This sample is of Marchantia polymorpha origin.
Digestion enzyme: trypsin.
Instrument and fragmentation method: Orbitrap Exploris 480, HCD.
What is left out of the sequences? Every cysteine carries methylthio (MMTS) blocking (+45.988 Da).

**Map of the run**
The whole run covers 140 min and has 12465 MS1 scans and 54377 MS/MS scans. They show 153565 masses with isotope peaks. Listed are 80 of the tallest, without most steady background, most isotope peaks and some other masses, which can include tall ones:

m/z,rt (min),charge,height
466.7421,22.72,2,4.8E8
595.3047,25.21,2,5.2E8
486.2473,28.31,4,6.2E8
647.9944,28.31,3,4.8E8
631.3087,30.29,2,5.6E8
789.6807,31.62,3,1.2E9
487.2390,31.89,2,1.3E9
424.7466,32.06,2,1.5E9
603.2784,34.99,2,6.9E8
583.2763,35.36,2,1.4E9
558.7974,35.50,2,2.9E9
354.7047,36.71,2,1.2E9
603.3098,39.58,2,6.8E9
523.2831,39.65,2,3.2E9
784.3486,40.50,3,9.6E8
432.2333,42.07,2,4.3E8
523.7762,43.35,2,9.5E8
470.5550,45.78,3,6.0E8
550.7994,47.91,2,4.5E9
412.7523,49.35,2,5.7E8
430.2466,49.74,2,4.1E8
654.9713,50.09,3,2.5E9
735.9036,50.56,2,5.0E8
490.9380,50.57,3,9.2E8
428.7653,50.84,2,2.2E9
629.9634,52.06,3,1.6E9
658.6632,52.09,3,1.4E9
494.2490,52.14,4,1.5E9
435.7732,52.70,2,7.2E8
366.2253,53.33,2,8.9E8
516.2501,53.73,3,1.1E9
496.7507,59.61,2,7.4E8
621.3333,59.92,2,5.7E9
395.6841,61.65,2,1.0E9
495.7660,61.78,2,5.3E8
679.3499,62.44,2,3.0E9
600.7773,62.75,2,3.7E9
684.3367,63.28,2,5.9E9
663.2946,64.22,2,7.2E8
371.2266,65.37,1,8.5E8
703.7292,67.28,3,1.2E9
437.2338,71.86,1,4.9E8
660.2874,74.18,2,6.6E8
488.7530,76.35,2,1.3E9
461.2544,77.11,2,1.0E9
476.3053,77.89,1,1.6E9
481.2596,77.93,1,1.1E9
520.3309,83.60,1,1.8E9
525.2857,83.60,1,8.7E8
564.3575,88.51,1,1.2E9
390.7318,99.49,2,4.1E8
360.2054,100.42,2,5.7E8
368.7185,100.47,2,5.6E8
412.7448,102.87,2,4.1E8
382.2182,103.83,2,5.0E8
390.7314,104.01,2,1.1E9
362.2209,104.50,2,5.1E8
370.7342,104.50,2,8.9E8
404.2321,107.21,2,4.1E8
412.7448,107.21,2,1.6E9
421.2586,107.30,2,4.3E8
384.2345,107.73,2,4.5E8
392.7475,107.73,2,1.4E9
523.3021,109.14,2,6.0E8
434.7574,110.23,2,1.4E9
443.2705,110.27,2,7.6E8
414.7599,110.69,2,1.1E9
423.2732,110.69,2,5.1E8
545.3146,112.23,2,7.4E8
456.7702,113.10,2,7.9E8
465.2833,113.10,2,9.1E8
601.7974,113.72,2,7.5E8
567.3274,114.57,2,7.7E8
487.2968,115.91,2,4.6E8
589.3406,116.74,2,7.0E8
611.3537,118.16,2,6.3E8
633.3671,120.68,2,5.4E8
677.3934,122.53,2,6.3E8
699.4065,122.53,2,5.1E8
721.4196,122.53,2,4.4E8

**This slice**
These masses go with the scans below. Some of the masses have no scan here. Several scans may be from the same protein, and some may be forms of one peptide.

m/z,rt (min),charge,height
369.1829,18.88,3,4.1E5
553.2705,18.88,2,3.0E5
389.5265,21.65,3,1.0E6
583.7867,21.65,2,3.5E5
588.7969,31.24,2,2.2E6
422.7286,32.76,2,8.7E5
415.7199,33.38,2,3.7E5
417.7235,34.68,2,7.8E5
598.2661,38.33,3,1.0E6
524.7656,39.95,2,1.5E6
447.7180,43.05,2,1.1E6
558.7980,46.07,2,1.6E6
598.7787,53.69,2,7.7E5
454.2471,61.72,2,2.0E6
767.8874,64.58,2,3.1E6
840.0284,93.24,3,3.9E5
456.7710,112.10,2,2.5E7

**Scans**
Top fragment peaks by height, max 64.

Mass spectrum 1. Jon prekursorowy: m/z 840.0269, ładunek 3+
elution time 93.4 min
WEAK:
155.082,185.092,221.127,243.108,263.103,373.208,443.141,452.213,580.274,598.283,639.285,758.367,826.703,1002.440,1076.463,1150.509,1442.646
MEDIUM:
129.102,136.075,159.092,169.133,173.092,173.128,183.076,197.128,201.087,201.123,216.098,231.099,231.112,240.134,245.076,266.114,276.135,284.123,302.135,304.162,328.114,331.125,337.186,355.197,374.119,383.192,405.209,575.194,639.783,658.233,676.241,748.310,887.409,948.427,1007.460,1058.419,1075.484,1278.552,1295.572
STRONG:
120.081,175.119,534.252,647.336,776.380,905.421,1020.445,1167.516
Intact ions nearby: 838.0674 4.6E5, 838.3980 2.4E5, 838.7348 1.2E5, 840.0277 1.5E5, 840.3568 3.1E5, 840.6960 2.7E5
Rank 1: EATVSQDEDTFQFDEELETER (prob. 99%)
From: HTH La-type RNA-binding domain-containing protein (AXG93_3932s1120, A0A176VHF9)
Annotated peaks: immonium F = 120.081; a_2 = 173.092; internal-TV-CO = 173.128; y_1 = 175.119; b_2-H2O = 183.076; b_2 = 201.087; internal-TV = 201.123; internal-SQ = 216.098; internal-ET = 231.099; internal-DE = 245.076; internal-FD = 263.103; internal-FQ = 276.135; b_3-H2O = 284.123; b_3 = 302.135; y_2 = 304.162; internal-SQD = 331.125; internal-DEE = 374.119; b_4-H2O = 383.192; y_3 = 405.209; y_4 = 534.252; b_6-H2O = 598.283; y_10-H2O^2 = 639.285; y_10-NH3^2 = 639.783; y_5 = 647.336; y_6-H2O = 758.367; y_6 = 776.380; y_7-H2O = 887.409; y_7 = 905.421; y_8-H2O = 1002.440; y_8 = 1020.445; b_10-H2O = 1058.419; y_9 = 1167.516; y_10-NH3 = 1278.552; y_10 = 1295.572; y_11 = 1442.646

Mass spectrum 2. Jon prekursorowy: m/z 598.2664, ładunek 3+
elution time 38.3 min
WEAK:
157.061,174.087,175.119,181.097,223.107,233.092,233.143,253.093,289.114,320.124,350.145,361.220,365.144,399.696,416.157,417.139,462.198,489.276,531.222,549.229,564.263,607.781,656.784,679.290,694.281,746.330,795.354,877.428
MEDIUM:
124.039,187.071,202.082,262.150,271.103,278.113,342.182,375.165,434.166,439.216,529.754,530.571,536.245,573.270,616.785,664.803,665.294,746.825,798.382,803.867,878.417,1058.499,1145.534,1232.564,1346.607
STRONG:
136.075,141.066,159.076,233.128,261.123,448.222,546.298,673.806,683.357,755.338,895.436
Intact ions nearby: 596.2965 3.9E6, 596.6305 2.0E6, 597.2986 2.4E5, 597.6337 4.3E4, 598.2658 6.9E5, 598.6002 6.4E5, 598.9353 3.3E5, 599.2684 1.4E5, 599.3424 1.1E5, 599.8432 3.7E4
Rank 1: GEPYNSSYPDHGQVSR (prob. 99%)
From: CG-1 domain-containing protein (AXG93_3016s1380, A0A176WCI9)
Annotated peaks: immonium Y = 136.075; a_2 = 159.076; internal-NS-CO = 174.087; y_1 = 175.119; b_2 = 187.071; internal-NS = 202.082; internal-PY-CO = 233.128; internal-DH = 253.093; internal-PY = 261.123; y_2 = 262.150; internal-NSS-H2O = 271.103; internal-YN = 278.113; internal-NSS = 289.114; y_6^2 = 342.182; internal-PDH = 350.145; y_3 = 361.220; internal-YNS = 365.144; internal-PYN = 375.165; y_7^2 = 399.696; y_8-H2O^2 = 439.216; y_8^2 = 448.222; internal-PYNS = 462.198; y_4 = 489.276; y_9^2 = 529.754; y_14^3 = 536.245; y_5 = 546.298; internal-PYNSS = 549.229; y_10-H2O^2 = 564.263; y_10^2 = 573.270; y_11-H2O^2 = 607.781; y_11^2 = 616.785; y_12-H2O^2 = 664.803; y_12-NH3^2 = 665.294; y_12^2 = 673.806; y_6 = 683.357; y_13-H2O^2 = 746.330; y_13-NH3^2 = 746.825; y_13^2 = 755.338; y_14-NH3^2 = 795.354; y_7 = 798.382; y_14^2 = 803.867; y_8-H2O = 877.428; y_8-NH3 = 878.417; y_8 = 895.436; y_9 = 1058.499; y_10 = 1145.534; y_11 = 1232.564; y_12 = 1346.607

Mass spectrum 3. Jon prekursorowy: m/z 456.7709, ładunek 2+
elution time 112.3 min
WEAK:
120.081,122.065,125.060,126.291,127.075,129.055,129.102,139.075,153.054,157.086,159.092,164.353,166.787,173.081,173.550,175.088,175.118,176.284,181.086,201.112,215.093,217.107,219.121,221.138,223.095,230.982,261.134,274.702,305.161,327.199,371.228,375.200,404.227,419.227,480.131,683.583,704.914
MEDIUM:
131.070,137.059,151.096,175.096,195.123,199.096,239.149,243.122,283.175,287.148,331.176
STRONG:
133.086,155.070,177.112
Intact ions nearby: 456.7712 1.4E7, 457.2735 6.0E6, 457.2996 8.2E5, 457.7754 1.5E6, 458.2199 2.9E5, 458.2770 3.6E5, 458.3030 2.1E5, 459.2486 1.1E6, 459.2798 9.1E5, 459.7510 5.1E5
Rank 1: none found

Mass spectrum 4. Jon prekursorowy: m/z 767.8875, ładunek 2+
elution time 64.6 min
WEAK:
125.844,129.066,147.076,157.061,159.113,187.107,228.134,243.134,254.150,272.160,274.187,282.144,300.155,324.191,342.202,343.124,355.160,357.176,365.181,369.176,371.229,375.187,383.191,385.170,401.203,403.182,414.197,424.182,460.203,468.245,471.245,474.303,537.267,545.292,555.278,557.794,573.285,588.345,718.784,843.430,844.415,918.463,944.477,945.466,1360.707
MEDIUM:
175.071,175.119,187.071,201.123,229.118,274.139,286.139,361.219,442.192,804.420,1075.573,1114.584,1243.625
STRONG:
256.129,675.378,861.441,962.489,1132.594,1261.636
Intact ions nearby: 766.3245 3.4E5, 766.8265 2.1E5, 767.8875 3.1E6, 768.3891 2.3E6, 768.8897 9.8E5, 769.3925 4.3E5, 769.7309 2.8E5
Rank 1: SSVEGLTGESNLSVR (prob. 99%)
From: HTH La-type RNA-binding domain-containing protein (AXG93_3932s1120, A0A176VHF9)
Annotated peaks: a_2 = 147.076; b_2-H2O = 157.061; internal-SV-CO = 159.113; b_2 = 175.071; y_1 = 175.119; internal-EG = 187.071; internal-SV = 187.107; internal-LS = 201.123; internal-NL = 228.134; internal-VE = 229.118; internal-GLT-H2O = 254.150; b_3-H2O = 256.129; internal-GLT = 272.160; b_3 = 274.139; y_2 = 274.187; internal-EGL-H2O = 282.144; internal-VEG = 286.139; internal-EGL = 300.155; y_3 = 361.219; a_4 = 375.187; b_4-H2O = 385.170; internal-EGLT = 401.203; b_4 = 403.182; b_5-H2O = 442.192; b_5 = 460.203; y_4 = 474.303; a_6 = 545.292; b_6-H2O = 555.278; y_11-H2O^2 = 557.794; b_6 = 573.285; y_5 = 588.345; y_6 = 675.378; y_7 = 804.420; y_8-H2O = 843.430; y_8-NH3 = 844.415; y_8 = 861.441; y_9-H2O = 944.477; y_9-NH3 = 945.466; y_9 = 962.489; y_10 = 1075.573; y_11-H2O = 1114.584; y_11 = 1132.594; y_12-H2O = 1243.625; y_12 = 1261.636; y_13 = 1360.707

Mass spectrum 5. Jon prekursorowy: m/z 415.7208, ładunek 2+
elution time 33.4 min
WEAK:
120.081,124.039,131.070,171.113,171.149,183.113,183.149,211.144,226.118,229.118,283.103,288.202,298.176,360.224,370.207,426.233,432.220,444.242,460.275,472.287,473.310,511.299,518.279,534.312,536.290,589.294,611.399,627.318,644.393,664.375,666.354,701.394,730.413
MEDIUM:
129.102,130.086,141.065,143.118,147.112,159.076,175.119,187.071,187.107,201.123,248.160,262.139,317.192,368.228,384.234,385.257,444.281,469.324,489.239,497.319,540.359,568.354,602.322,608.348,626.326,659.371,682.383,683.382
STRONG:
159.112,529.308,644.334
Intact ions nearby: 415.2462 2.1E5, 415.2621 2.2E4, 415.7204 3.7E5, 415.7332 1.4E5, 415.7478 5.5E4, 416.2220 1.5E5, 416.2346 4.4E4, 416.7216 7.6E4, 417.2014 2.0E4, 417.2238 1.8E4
Rank 1: SVDGSPLR (prob. 99%)
From: UDENN domain-containing protein (AXG93_763s1430, A0A176WPT7)
Annotated peaks: a_2 = 159.112; y_1 = 175.119; internal-PL-CO = 183.149; b_2 = 187.107; internal-PL = 211.144; y_2 = 288.202; internal-SPL = 298.176; y_3-NH3 = 368.228; y_3 = 385.257; y_4 = 472.287; y_5-H2O = 511.299; y_5 = 529.308; y_6-H2O = 626.326; y_6 = 644.334

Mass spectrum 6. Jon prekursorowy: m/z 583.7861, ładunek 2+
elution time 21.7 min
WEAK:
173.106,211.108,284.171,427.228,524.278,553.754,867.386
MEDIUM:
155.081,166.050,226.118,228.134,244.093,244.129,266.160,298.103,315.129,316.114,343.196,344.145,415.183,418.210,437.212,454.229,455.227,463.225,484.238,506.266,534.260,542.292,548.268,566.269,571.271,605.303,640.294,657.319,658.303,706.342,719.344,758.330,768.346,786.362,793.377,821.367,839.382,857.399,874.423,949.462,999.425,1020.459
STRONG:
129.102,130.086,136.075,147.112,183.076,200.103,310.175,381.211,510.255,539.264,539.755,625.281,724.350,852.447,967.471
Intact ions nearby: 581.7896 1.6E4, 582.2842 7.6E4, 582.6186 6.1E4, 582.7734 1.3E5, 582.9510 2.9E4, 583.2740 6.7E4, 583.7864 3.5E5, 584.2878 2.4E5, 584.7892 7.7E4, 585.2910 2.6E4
Rank 1: AQDKVDEAYK (prob. 99%)
From: Alpha-1,4 glucan phosphorylase (AXG93_4145s1050, A0A176WM91)
Annotated peaks: y_1-H2O = 129.102; y_1-NH3 = 130.086; immonium Y = 136.075; y_1 = 147.112; b_2-NH3 = 183.076; b_2 = 200.103; internal-QD = 244.093; internal-DK = 244.129; b_3-NH3 = 298.103; y_2 = 310.175; b_3 = 315.129; internal-DEA = 316.114; internal-DKV = 343.196; internal-VDE = 344.145; y_3 = 381.211; internal-VDEA = 415.183; y_7-NH3^2 = 418.210; y_8^2 = 484.238; y_4 = 510.255; b_5-H2O = 524.278; y_9-H2O^2 = 539.264; y_9-NH3^2 = 539.755; b_5 = 542.292; y_9^2 = 548.268; y_5 = 625.281; b_6-NH3 = 640.294; b_6 = 657.319; y_6-H2O = 706.342; y_6 = 724.350; b_7-H2O = 768.346; b_7 = 786.362; b_8-H2O = 839.382; y_7 = 852.447; b_8 = 857.399; y_8-H2O = 949.462; y_8 = 967.471; b_9 = 1020.459

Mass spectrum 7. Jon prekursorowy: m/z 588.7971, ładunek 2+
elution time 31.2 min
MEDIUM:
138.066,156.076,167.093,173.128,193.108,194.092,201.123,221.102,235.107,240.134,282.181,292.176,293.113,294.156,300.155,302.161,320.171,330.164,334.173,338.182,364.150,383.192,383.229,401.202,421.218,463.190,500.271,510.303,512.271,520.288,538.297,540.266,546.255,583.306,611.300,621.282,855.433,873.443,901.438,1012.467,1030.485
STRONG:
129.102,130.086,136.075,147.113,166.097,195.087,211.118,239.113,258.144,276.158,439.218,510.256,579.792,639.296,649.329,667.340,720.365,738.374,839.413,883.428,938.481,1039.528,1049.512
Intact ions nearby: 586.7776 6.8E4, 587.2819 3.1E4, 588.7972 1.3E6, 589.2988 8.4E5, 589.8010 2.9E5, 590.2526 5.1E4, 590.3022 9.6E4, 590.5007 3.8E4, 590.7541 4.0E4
Rank 1: HTVTVEAYEK (prob. 99%)
From: Dolichyl-diphosphooligosaccharide--protein glycosyltransferase subunit 1 (AXG93_4476s1080, A0A176W6K3)
Annotated peaks: y_1-H2O = 129.102; y_1-NH3 = 130.086; immonium Y = 136.075; y_1 = 147.113; internal-TV-CO = 173.128; internal-TV = 201.123; a_2 = 211.118; b_2-H2O = 221.102; internal-AY = 235.107; b_2 = 239.113; y_2-H2O = 258.144; y_2 = 276.158; internal-YE = 293.113; internal-VEA = 300.155; b_3-H2O = 320.171; internal-TVE = 330.164; b_6^2 = 334.173; b_3 = 338.182; internal-EAY = 364.150; internal-TVEA = 401.202; b_4-H2O = 421.218; y_3 = 439.218; y_4 = 510.256; a_5 = 510.303; b_5-H2O = 520.288; b_5 = 538.297; parent-H2O^2 = 579.792; y_5-H2O = 621.282; y_5 = 639.296; b_6-H2O = 649.329; b_6 = 667.340; b_7-H2O = 720.365; b_7 = 738.374; y_7 = 839.413; a_8 = 873.443; b_8-H2O = 883.428; b_8 = 901.438; y_8 = 938.481; b_9-H2O = 1012.467; b_9 = 1030.485; y_9 = 1039.528

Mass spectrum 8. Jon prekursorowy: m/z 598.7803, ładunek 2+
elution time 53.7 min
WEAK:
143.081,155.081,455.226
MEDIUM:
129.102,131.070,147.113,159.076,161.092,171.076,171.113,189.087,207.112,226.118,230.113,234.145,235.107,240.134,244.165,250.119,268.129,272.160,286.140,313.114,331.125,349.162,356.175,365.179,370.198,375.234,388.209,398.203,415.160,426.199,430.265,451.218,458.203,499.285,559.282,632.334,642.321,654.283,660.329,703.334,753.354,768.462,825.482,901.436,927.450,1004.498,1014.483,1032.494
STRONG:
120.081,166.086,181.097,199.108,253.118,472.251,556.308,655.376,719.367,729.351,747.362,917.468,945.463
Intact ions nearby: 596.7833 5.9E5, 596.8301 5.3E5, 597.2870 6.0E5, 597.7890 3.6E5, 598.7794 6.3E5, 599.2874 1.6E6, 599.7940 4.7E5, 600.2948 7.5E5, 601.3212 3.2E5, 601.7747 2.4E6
Rank 1: GDTGLVGS[+79.9663]PVSK (prob. 98%)
From: UDENN domain-containing protein (AXG93_763s1430, A0A176WPT7)
Annotated peaks: y_1-H2O = 129.102; y_1 = 147.113; y_2 = 234.145; b_4-H2O = 313.114; b_4 = 331.125; b_5-H2O = 426.199; y_4 = 430.265; y_5-H3PO4 = 499.285; y_6-H3PO4 = 556.308; y_6 = 654.283; y_7-H3PO4 = 655.376; y_7 = 753.354; y_8-H3PO4 = 768.462; y_9-H3PO4 = 825.482

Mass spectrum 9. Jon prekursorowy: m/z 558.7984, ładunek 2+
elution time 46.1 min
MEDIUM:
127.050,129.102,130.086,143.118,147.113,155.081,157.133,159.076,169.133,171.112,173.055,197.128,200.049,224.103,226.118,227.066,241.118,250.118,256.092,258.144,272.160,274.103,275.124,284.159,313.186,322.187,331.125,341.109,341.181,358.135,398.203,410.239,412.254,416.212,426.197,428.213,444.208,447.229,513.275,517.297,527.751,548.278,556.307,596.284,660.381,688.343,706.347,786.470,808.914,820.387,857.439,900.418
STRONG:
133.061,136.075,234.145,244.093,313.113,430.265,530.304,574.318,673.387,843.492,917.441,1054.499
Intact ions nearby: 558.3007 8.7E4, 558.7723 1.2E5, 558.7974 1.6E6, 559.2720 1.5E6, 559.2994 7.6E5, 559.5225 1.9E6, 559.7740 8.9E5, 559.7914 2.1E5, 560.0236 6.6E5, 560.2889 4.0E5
Relative to scan 8, this peptide measures about 79.96 Da lighter. Recurring here: that scan's b_4, y_1, y_2 and y_4. Shifted by that mass: scan 8's y_6 to 574.318, y_7 to 673.387.
Rank 1: GDTGLVGSPVSK (prob. 99%)
From: UDENN domain-containing protein (AXG93_763s1430, A0A176WPT7)
Annotated peaks: y_1-H2O = 129.102; y_1-NH3 = 130.086; internal-GL-CO = 143.118; y_1 = 147.113; internal-TG = 159.076; internal-PV-CO = 169.133; internal-GL = 171.112; b_2 = 173.055; internal-PV = 197.128; y_2 = 234.145; b_3-H2O = 256.092; internal-TGL = 272.160; b_3 = 274.103; internal-SPV = 284.159; b_4-H2O = 313.113; b_4 = 331.125; internal-VGSP = 341.181; y_4-H2O = 412.254; a_5 = 416.212; b_5-H2O = 426.197; y_4 = 430.265; b_5 = 444.208; y_5 = 517.297; y_6-H2O = 556.307; y_6 = 574.318; y_7 = 673.387; y_8 = 786.470; y_9 = 843.492

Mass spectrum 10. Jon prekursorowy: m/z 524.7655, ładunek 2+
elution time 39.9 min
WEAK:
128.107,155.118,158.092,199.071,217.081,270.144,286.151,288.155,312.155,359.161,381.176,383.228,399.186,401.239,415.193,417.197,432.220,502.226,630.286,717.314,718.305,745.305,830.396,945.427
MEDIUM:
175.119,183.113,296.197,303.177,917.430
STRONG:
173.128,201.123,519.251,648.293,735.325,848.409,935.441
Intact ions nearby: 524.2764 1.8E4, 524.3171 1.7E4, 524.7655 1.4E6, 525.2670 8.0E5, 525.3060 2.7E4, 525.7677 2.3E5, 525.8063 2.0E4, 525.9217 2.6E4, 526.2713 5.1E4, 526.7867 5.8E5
Rank 1: ISISESEGAR (prob. 99%)
From: HTH La-type RNA-binding domain-containing protein (AXG93_3932s1120, A0A176VHF9)
Annotated peaks: y_1-NH3 = 158.092; a_2 = 173.128; y_1 = 175.119; b_2-H2O = 183.113; internal-SE-H2O = 199.071; b_2 = 201.123; internal-SE = 217.081; internal-SIS-H2O = 270.144; y_3-NH3 = 286.151; internal-SIS = 288.155; b_3-H2O = 296.197; y_3 = 303.177; y_7-H2O^2 = 359.161; b_4-H2O = 383.228; b_4 = 401.239; y_4-NH3 = 415.193; internal-SISE = 417.197; y_4 = 432.220; y_5-NH3 = 502.226; y_5 = 519.251; y_6-H2O = 630.286; y_6 = 648.293; y_7-H2O = 717.314; y_7-NH3 = 718.305; y_7 = 735.325; y_8-H2O = 830.396; y_8 = 848.409; y_9-H2O = 917.430; y_9 = 935.441

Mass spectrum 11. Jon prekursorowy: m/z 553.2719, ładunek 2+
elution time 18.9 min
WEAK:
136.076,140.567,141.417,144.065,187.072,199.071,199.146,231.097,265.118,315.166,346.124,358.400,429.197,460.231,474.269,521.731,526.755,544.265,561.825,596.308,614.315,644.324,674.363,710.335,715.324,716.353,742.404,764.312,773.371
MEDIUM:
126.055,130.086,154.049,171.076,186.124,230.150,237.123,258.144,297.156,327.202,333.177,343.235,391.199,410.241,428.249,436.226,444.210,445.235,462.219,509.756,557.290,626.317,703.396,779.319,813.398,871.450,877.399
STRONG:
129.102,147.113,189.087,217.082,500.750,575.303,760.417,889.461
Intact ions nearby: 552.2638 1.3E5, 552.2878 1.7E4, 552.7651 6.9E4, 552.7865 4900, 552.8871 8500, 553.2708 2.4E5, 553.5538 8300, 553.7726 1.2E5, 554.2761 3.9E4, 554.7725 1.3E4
Rank 1: SEEGKLEGEK (prob. 99%)
From: HTH La-type RNA-binding domain-containing protein (AXG93_3932s1120, A0A176VHF9)
Annotated peaks: y_1-H2O = 129.102; y_1-NH3 = 130.086; y_1 = 147.113; internal-GK = 186.124; internal-EG = 187.072; a_2 = 189.087; b_2-H2O = 199.071; b_2 = 217.082; y_2-H2O = 258.144; y_3-H2O = 315.166; y_3 = 333.177; b_3 = 346.124; internal-EGKL = 428.249; internal-LEGE = 429.197; y_8-H2O^2 = 436.226; y_4-H2O = 444.210; y_8^2 = 445.235; y_4 = 462.219; y_9-H2O^2 = 500.750; y_9^2 = 509.756; parent-H2O^2 = 544.265; y_5-H2O = 557.290; y_5 = 575.303; b_6-H2O = 626.317; b_6 = 644.324; y_6 = 703.396; y_7-H2O = 742.404; y_7 = 760.417; b_7 = 773.371; y_8-H2O = 871.450; y_8 = 889.461

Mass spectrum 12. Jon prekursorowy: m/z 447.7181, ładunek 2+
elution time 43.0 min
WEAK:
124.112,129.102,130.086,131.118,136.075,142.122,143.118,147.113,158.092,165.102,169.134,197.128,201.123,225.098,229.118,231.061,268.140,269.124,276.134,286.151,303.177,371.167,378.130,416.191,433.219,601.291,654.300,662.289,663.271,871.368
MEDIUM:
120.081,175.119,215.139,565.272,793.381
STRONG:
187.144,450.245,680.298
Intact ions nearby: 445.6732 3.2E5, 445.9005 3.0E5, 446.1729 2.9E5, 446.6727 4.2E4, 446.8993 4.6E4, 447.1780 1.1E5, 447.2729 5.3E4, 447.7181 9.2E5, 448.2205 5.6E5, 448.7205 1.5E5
Rank 1: TIDDFQR (prob. 99%)
From: HTH La-type RNA-binding domain-containing protein (AXG93_3932s1120, A0A176VHF9)
Annotated peaks: immonium F = 120.081; y_1-NH3 = 158.092; y_1 = 175.119; a_2 = 187.144; b_2-H2O = 197.128; internal-ID-CO = 201.123; b_2 = 215.139; internal-ID = 229.118; internal-DD = 231.061; internal-FQ = 276.134; y_2-NH3 = 286.151; y_2 = 303.177; internal-DDF = 378.130; y_3-NH3 = 433.219; y_3 = 450.245; y_4 = 565.272; y_5-H2O = 662.289; y_5-NH3 = 663.271; y_5 = 680.298; y_6 = 793.381

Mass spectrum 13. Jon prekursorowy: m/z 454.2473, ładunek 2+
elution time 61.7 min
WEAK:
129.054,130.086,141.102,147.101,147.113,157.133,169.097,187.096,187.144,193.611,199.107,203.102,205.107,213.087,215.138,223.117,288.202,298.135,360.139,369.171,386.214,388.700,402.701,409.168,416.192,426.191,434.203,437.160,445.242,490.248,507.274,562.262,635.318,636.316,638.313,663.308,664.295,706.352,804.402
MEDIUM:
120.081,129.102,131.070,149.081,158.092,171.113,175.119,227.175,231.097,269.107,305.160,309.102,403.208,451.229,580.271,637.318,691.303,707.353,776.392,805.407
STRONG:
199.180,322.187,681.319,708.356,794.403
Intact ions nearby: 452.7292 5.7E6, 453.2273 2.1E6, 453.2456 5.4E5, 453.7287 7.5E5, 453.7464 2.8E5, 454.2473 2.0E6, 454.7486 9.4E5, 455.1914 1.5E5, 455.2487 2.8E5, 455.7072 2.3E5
Rank 1: LLTEEFR (prob. 99%)
From: HTH La-type RNA-binding domain-containing protein (AXG93_3932s1120, A0A176VHF9)
Annotated peaks: immonium F = 120.081; y_1-NH3 = 158.092; y_1 = 175.119; internal-LT-CO = 187.144; a_2 = 199.180; internal-TE-CO = 203.102; internal-TE-H2O = 213.087; internal-LT = 215.138; b_2 = 227.175; internal-TE = 231.097; y_2-NH3 = 305.160; y_2 = 322.187; internal-TEE = 360.139; y_6-H2O^2 = 388.700; y_3-NH3 = 434.203; parent-H2O^2 = 445.242; y_3 = 451.229; y_4-H2O = 562.262; y_4 = 580.271; y_5-H2O = 663.308; y_5-NH3 = 664.295; y_5 = 681.319; y_6-H2O = 776.392; y_6 = 794.403

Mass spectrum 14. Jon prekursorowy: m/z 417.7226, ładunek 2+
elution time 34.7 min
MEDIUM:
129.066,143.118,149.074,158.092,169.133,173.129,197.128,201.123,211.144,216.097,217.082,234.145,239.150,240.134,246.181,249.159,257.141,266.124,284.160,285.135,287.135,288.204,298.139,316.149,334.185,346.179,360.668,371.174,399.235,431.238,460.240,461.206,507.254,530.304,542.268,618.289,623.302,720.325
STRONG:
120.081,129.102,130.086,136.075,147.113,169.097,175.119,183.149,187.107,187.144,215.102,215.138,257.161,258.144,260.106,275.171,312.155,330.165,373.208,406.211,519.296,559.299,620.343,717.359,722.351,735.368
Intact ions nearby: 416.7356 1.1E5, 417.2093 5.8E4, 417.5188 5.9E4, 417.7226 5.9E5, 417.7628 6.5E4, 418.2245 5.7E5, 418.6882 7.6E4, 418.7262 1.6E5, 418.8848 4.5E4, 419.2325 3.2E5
Rank 1: VDTLMQK (prob. 99%)
From: Dolichyl-diphosphooligosaccharide--protein glycosyltransferase subunit 1 (AXG93_4476s1080, A0A176W6K3)
Annotated peaks: y_1-H2O = 129.102; y_1-NH3 = 130.086; y_1 = 147.113; a_2 = 187.107; internal-TL-CO = 187.144; internal-TL-H2O = 197.128; b_2 = 215.102; internal-TL = 215.138; internal-DT = 217.082; y_2-H2O = 257.161; y_2-NH3 = 258.144; internal-MQ = 260.106; y_2 = 275.171; b_3-H2O = 298.139; internal-DTL-H2O = 312.155; b_3 = 316.149; internal-DTL = 330.165; internal-TLM = 346.179; y_3 = 406.211; internal-DTLM = 461.206; y_4 = 519.296; b_5-H2O = 542.268; y_5 = 620.343; y_6-H2O = 717.359; y_6 = 735.368

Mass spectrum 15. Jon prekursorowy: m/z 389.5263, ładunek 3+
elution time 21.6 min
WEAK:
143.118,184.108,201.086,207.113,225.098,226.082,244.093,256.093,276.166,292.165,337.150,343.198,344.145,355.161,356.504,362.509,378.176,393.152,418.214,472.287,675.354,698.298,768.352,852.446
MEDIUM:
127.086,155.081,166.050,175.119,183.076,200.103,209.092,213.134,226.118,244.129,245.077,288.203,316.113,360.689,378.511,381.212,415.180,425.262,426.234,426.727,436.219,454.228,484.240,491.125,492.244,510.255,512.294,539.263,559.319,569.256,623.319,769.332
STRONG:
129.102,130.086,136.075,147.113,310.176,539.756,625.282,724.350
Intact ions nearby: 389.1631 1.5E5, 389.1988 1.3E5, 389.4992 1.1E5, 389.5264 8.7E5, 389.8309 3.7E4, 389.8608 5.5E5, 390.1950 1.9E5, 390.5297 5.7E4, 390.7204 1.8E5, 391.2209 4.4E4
The same neutral mass as scan 6, in a different charge state and at about the same time. The peaks in common include scan 6's y_1, y_2, y_3, y_4, y_5, y_6, y_7 and y_8^2.
Rank 1: AQDKVDEAYK (prob. 99%)
From: Alpha-1,4 glucan phosphorylase (AXG93_4145s1050, A0A176WM91)
Annotated peaks: y_1-H2O = 129.102; y_1-NH3 = 130.086; immonium Y = 136.075; y_1 = 147.113; b_2-NH3 = 183.076; b_2 = 200.103; internal-EA = 201.086; internal-QD = 244.093; internal-DK = 244.129; internal-DE = 245.077; y_2-H2O = 292.165; y_2 = 310.176; internal-DEA = 316.113; internal-DKV = 343.198; internal-VDE = 344.145; y_3 = 381.212; internal-VDEA = 415.180; y_7-NH3^2 = 418.214; y_7^2 = 426.727; y_8^2 = 484.240; y_4-H2O = 492.244; y_4 = 510.255; y_9-H2O^2 = 539.263; y_9-NH3^2 = 539.756; y_5 = 625.282; y_6 = 724.350; b_7-H2O = 768.352; b_7-NH3 = 769.332; y_7 = 852.446

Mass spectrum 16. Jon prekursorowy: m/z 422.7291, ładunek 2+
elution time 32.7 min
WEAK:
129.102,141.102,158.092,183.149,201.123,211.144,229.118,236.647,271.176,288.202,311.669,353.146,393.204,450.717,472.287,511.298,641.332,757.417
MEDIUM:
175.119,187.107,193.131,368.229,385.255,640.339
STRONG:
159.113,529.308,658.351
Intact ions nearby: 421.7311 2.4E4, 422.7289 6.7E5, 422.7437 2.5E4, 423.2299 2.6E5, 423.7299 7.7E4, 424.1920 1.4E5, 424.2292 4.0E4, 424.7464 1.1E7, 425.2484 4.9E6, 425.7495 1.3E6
Rank 1: SVEGSPLR (prob. 99%)
From: UDENN domain-containing protein (AXG93_763s1430, A0A176WPT7)
Annotated peaks: y_1-NH3 = 158.092; a_2 = 159.113; y_1 = 175.119; internal-PL-CO = 183.149; b_2 = 187.107; internal-VE-CO = 201.123; internal-PL = 211.144; internal-VE = 229.118; y_4^2 = 236.647; y_2-NH3 = 271.176; y_2 = 288.202; y_3-NH3 = 368.229; y_3 = 385.255; y_4 = 472.287; y_5-H2O = 511.298; y_5 = 529.308; y_6-H2O = 640.339; y_6 = 658.351; y_7 = 757.417

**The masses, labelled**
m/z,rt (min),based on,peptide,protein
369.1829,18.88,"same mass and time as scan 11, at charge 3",SEEGKLEGEK,HTH La-type RNA-binding domain-containing protein (A0A176VHF9)
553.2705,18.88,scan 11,SEEGKLEGEK,HTH La-type RNA-binding domain-containing protein (A0A176VHF9)
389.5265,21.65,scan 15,AQDKVDEAYK,"Alpha-1,4 glucan phosphorylase (A0A176WM91)"
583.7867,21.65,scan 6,AQDKVDEAYK,"Alpha-1,4 glucan phosphorylase (A0A176WM91)"
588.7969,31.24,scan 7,HTVTVEAYEK,Dolichyl-diphosphooligosaccharide--protein glycosyltransferase subunit 1 (A0A176W6K3)
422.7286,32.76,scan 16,SVEGSPLR,UDENN domain-containing protein (A0A176WPT7)
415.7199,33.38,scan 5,SVDGSPLR,UDENN domain-containing protein (A0A176WPT7)
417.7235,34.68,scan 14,VDTLMQK,Dolichyl-diphosphooligosaccharide--protein glycosyltransferase subunit 1 (A0A176W6K3)
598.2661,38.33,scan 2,GEPYNSSYPDHGQVSR,CG-1 domain-containing protein (A0A176WCI9)
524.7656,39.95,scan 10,ISISESEGAR,HTH La-type RNA-binding domain-containing protein (A0A176VHF9)
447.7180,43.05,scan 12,TIDDFQR,HTH La-type RNA-binding domain-containing protein (A0A176VHF9)
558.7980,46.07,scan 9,GDTGLVGSPVSK,UDENN domain-containing protein (A0A176WPT7)
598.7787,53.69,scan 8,GDTGLVGS[+79.9663]PVSK,UDENN domain-containing protein (A0A176WPT7)
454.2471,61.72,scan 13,LLTEEFR,HTH La-type RNA-binding domain-containing protein (A0A176VHF9)
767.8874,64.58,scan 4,SSVEGLTGESNLSVR,HTH La-type RNA-binding domain-containing protein (A0A176VHF9)
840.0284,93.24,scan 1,EATVSQDEDTFQFDEELETER,HTH La-type RNA-binding domain-containing protein (A0A176VHF9)
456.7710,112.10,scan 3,"probably a PEG-type polymer or detergent, in a series with steps of C2H4O",-

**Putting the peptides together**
- Scans 1, 4, 10, 11, 12 and 13: 6 peptides of HTH La-type RNA-binding domain-containing protein (AXG93_3932s1120, A0A176VHF9). These scans cover residues 594-603, 677-691, 747-756, 816-836 and 1226-1239 of its 1289 residues.
- Scans 5, 8, 9 and 16: 3 peptides of UDENN domain-containing protein (AXG93_763s1430, A0A176WPT7). These scans cover residues 135-142, 151-158 and 176-187 of its 932 residues.
- Scans 7 and 14: 2 peptides of Dolichyl-diphosphooligosaccharide--protein glycosyltransferase subunit 1 (AXG93_4476s1080, A0A176W6K3). These scans cover residues 554-560 and 572-581 of its 615 residues.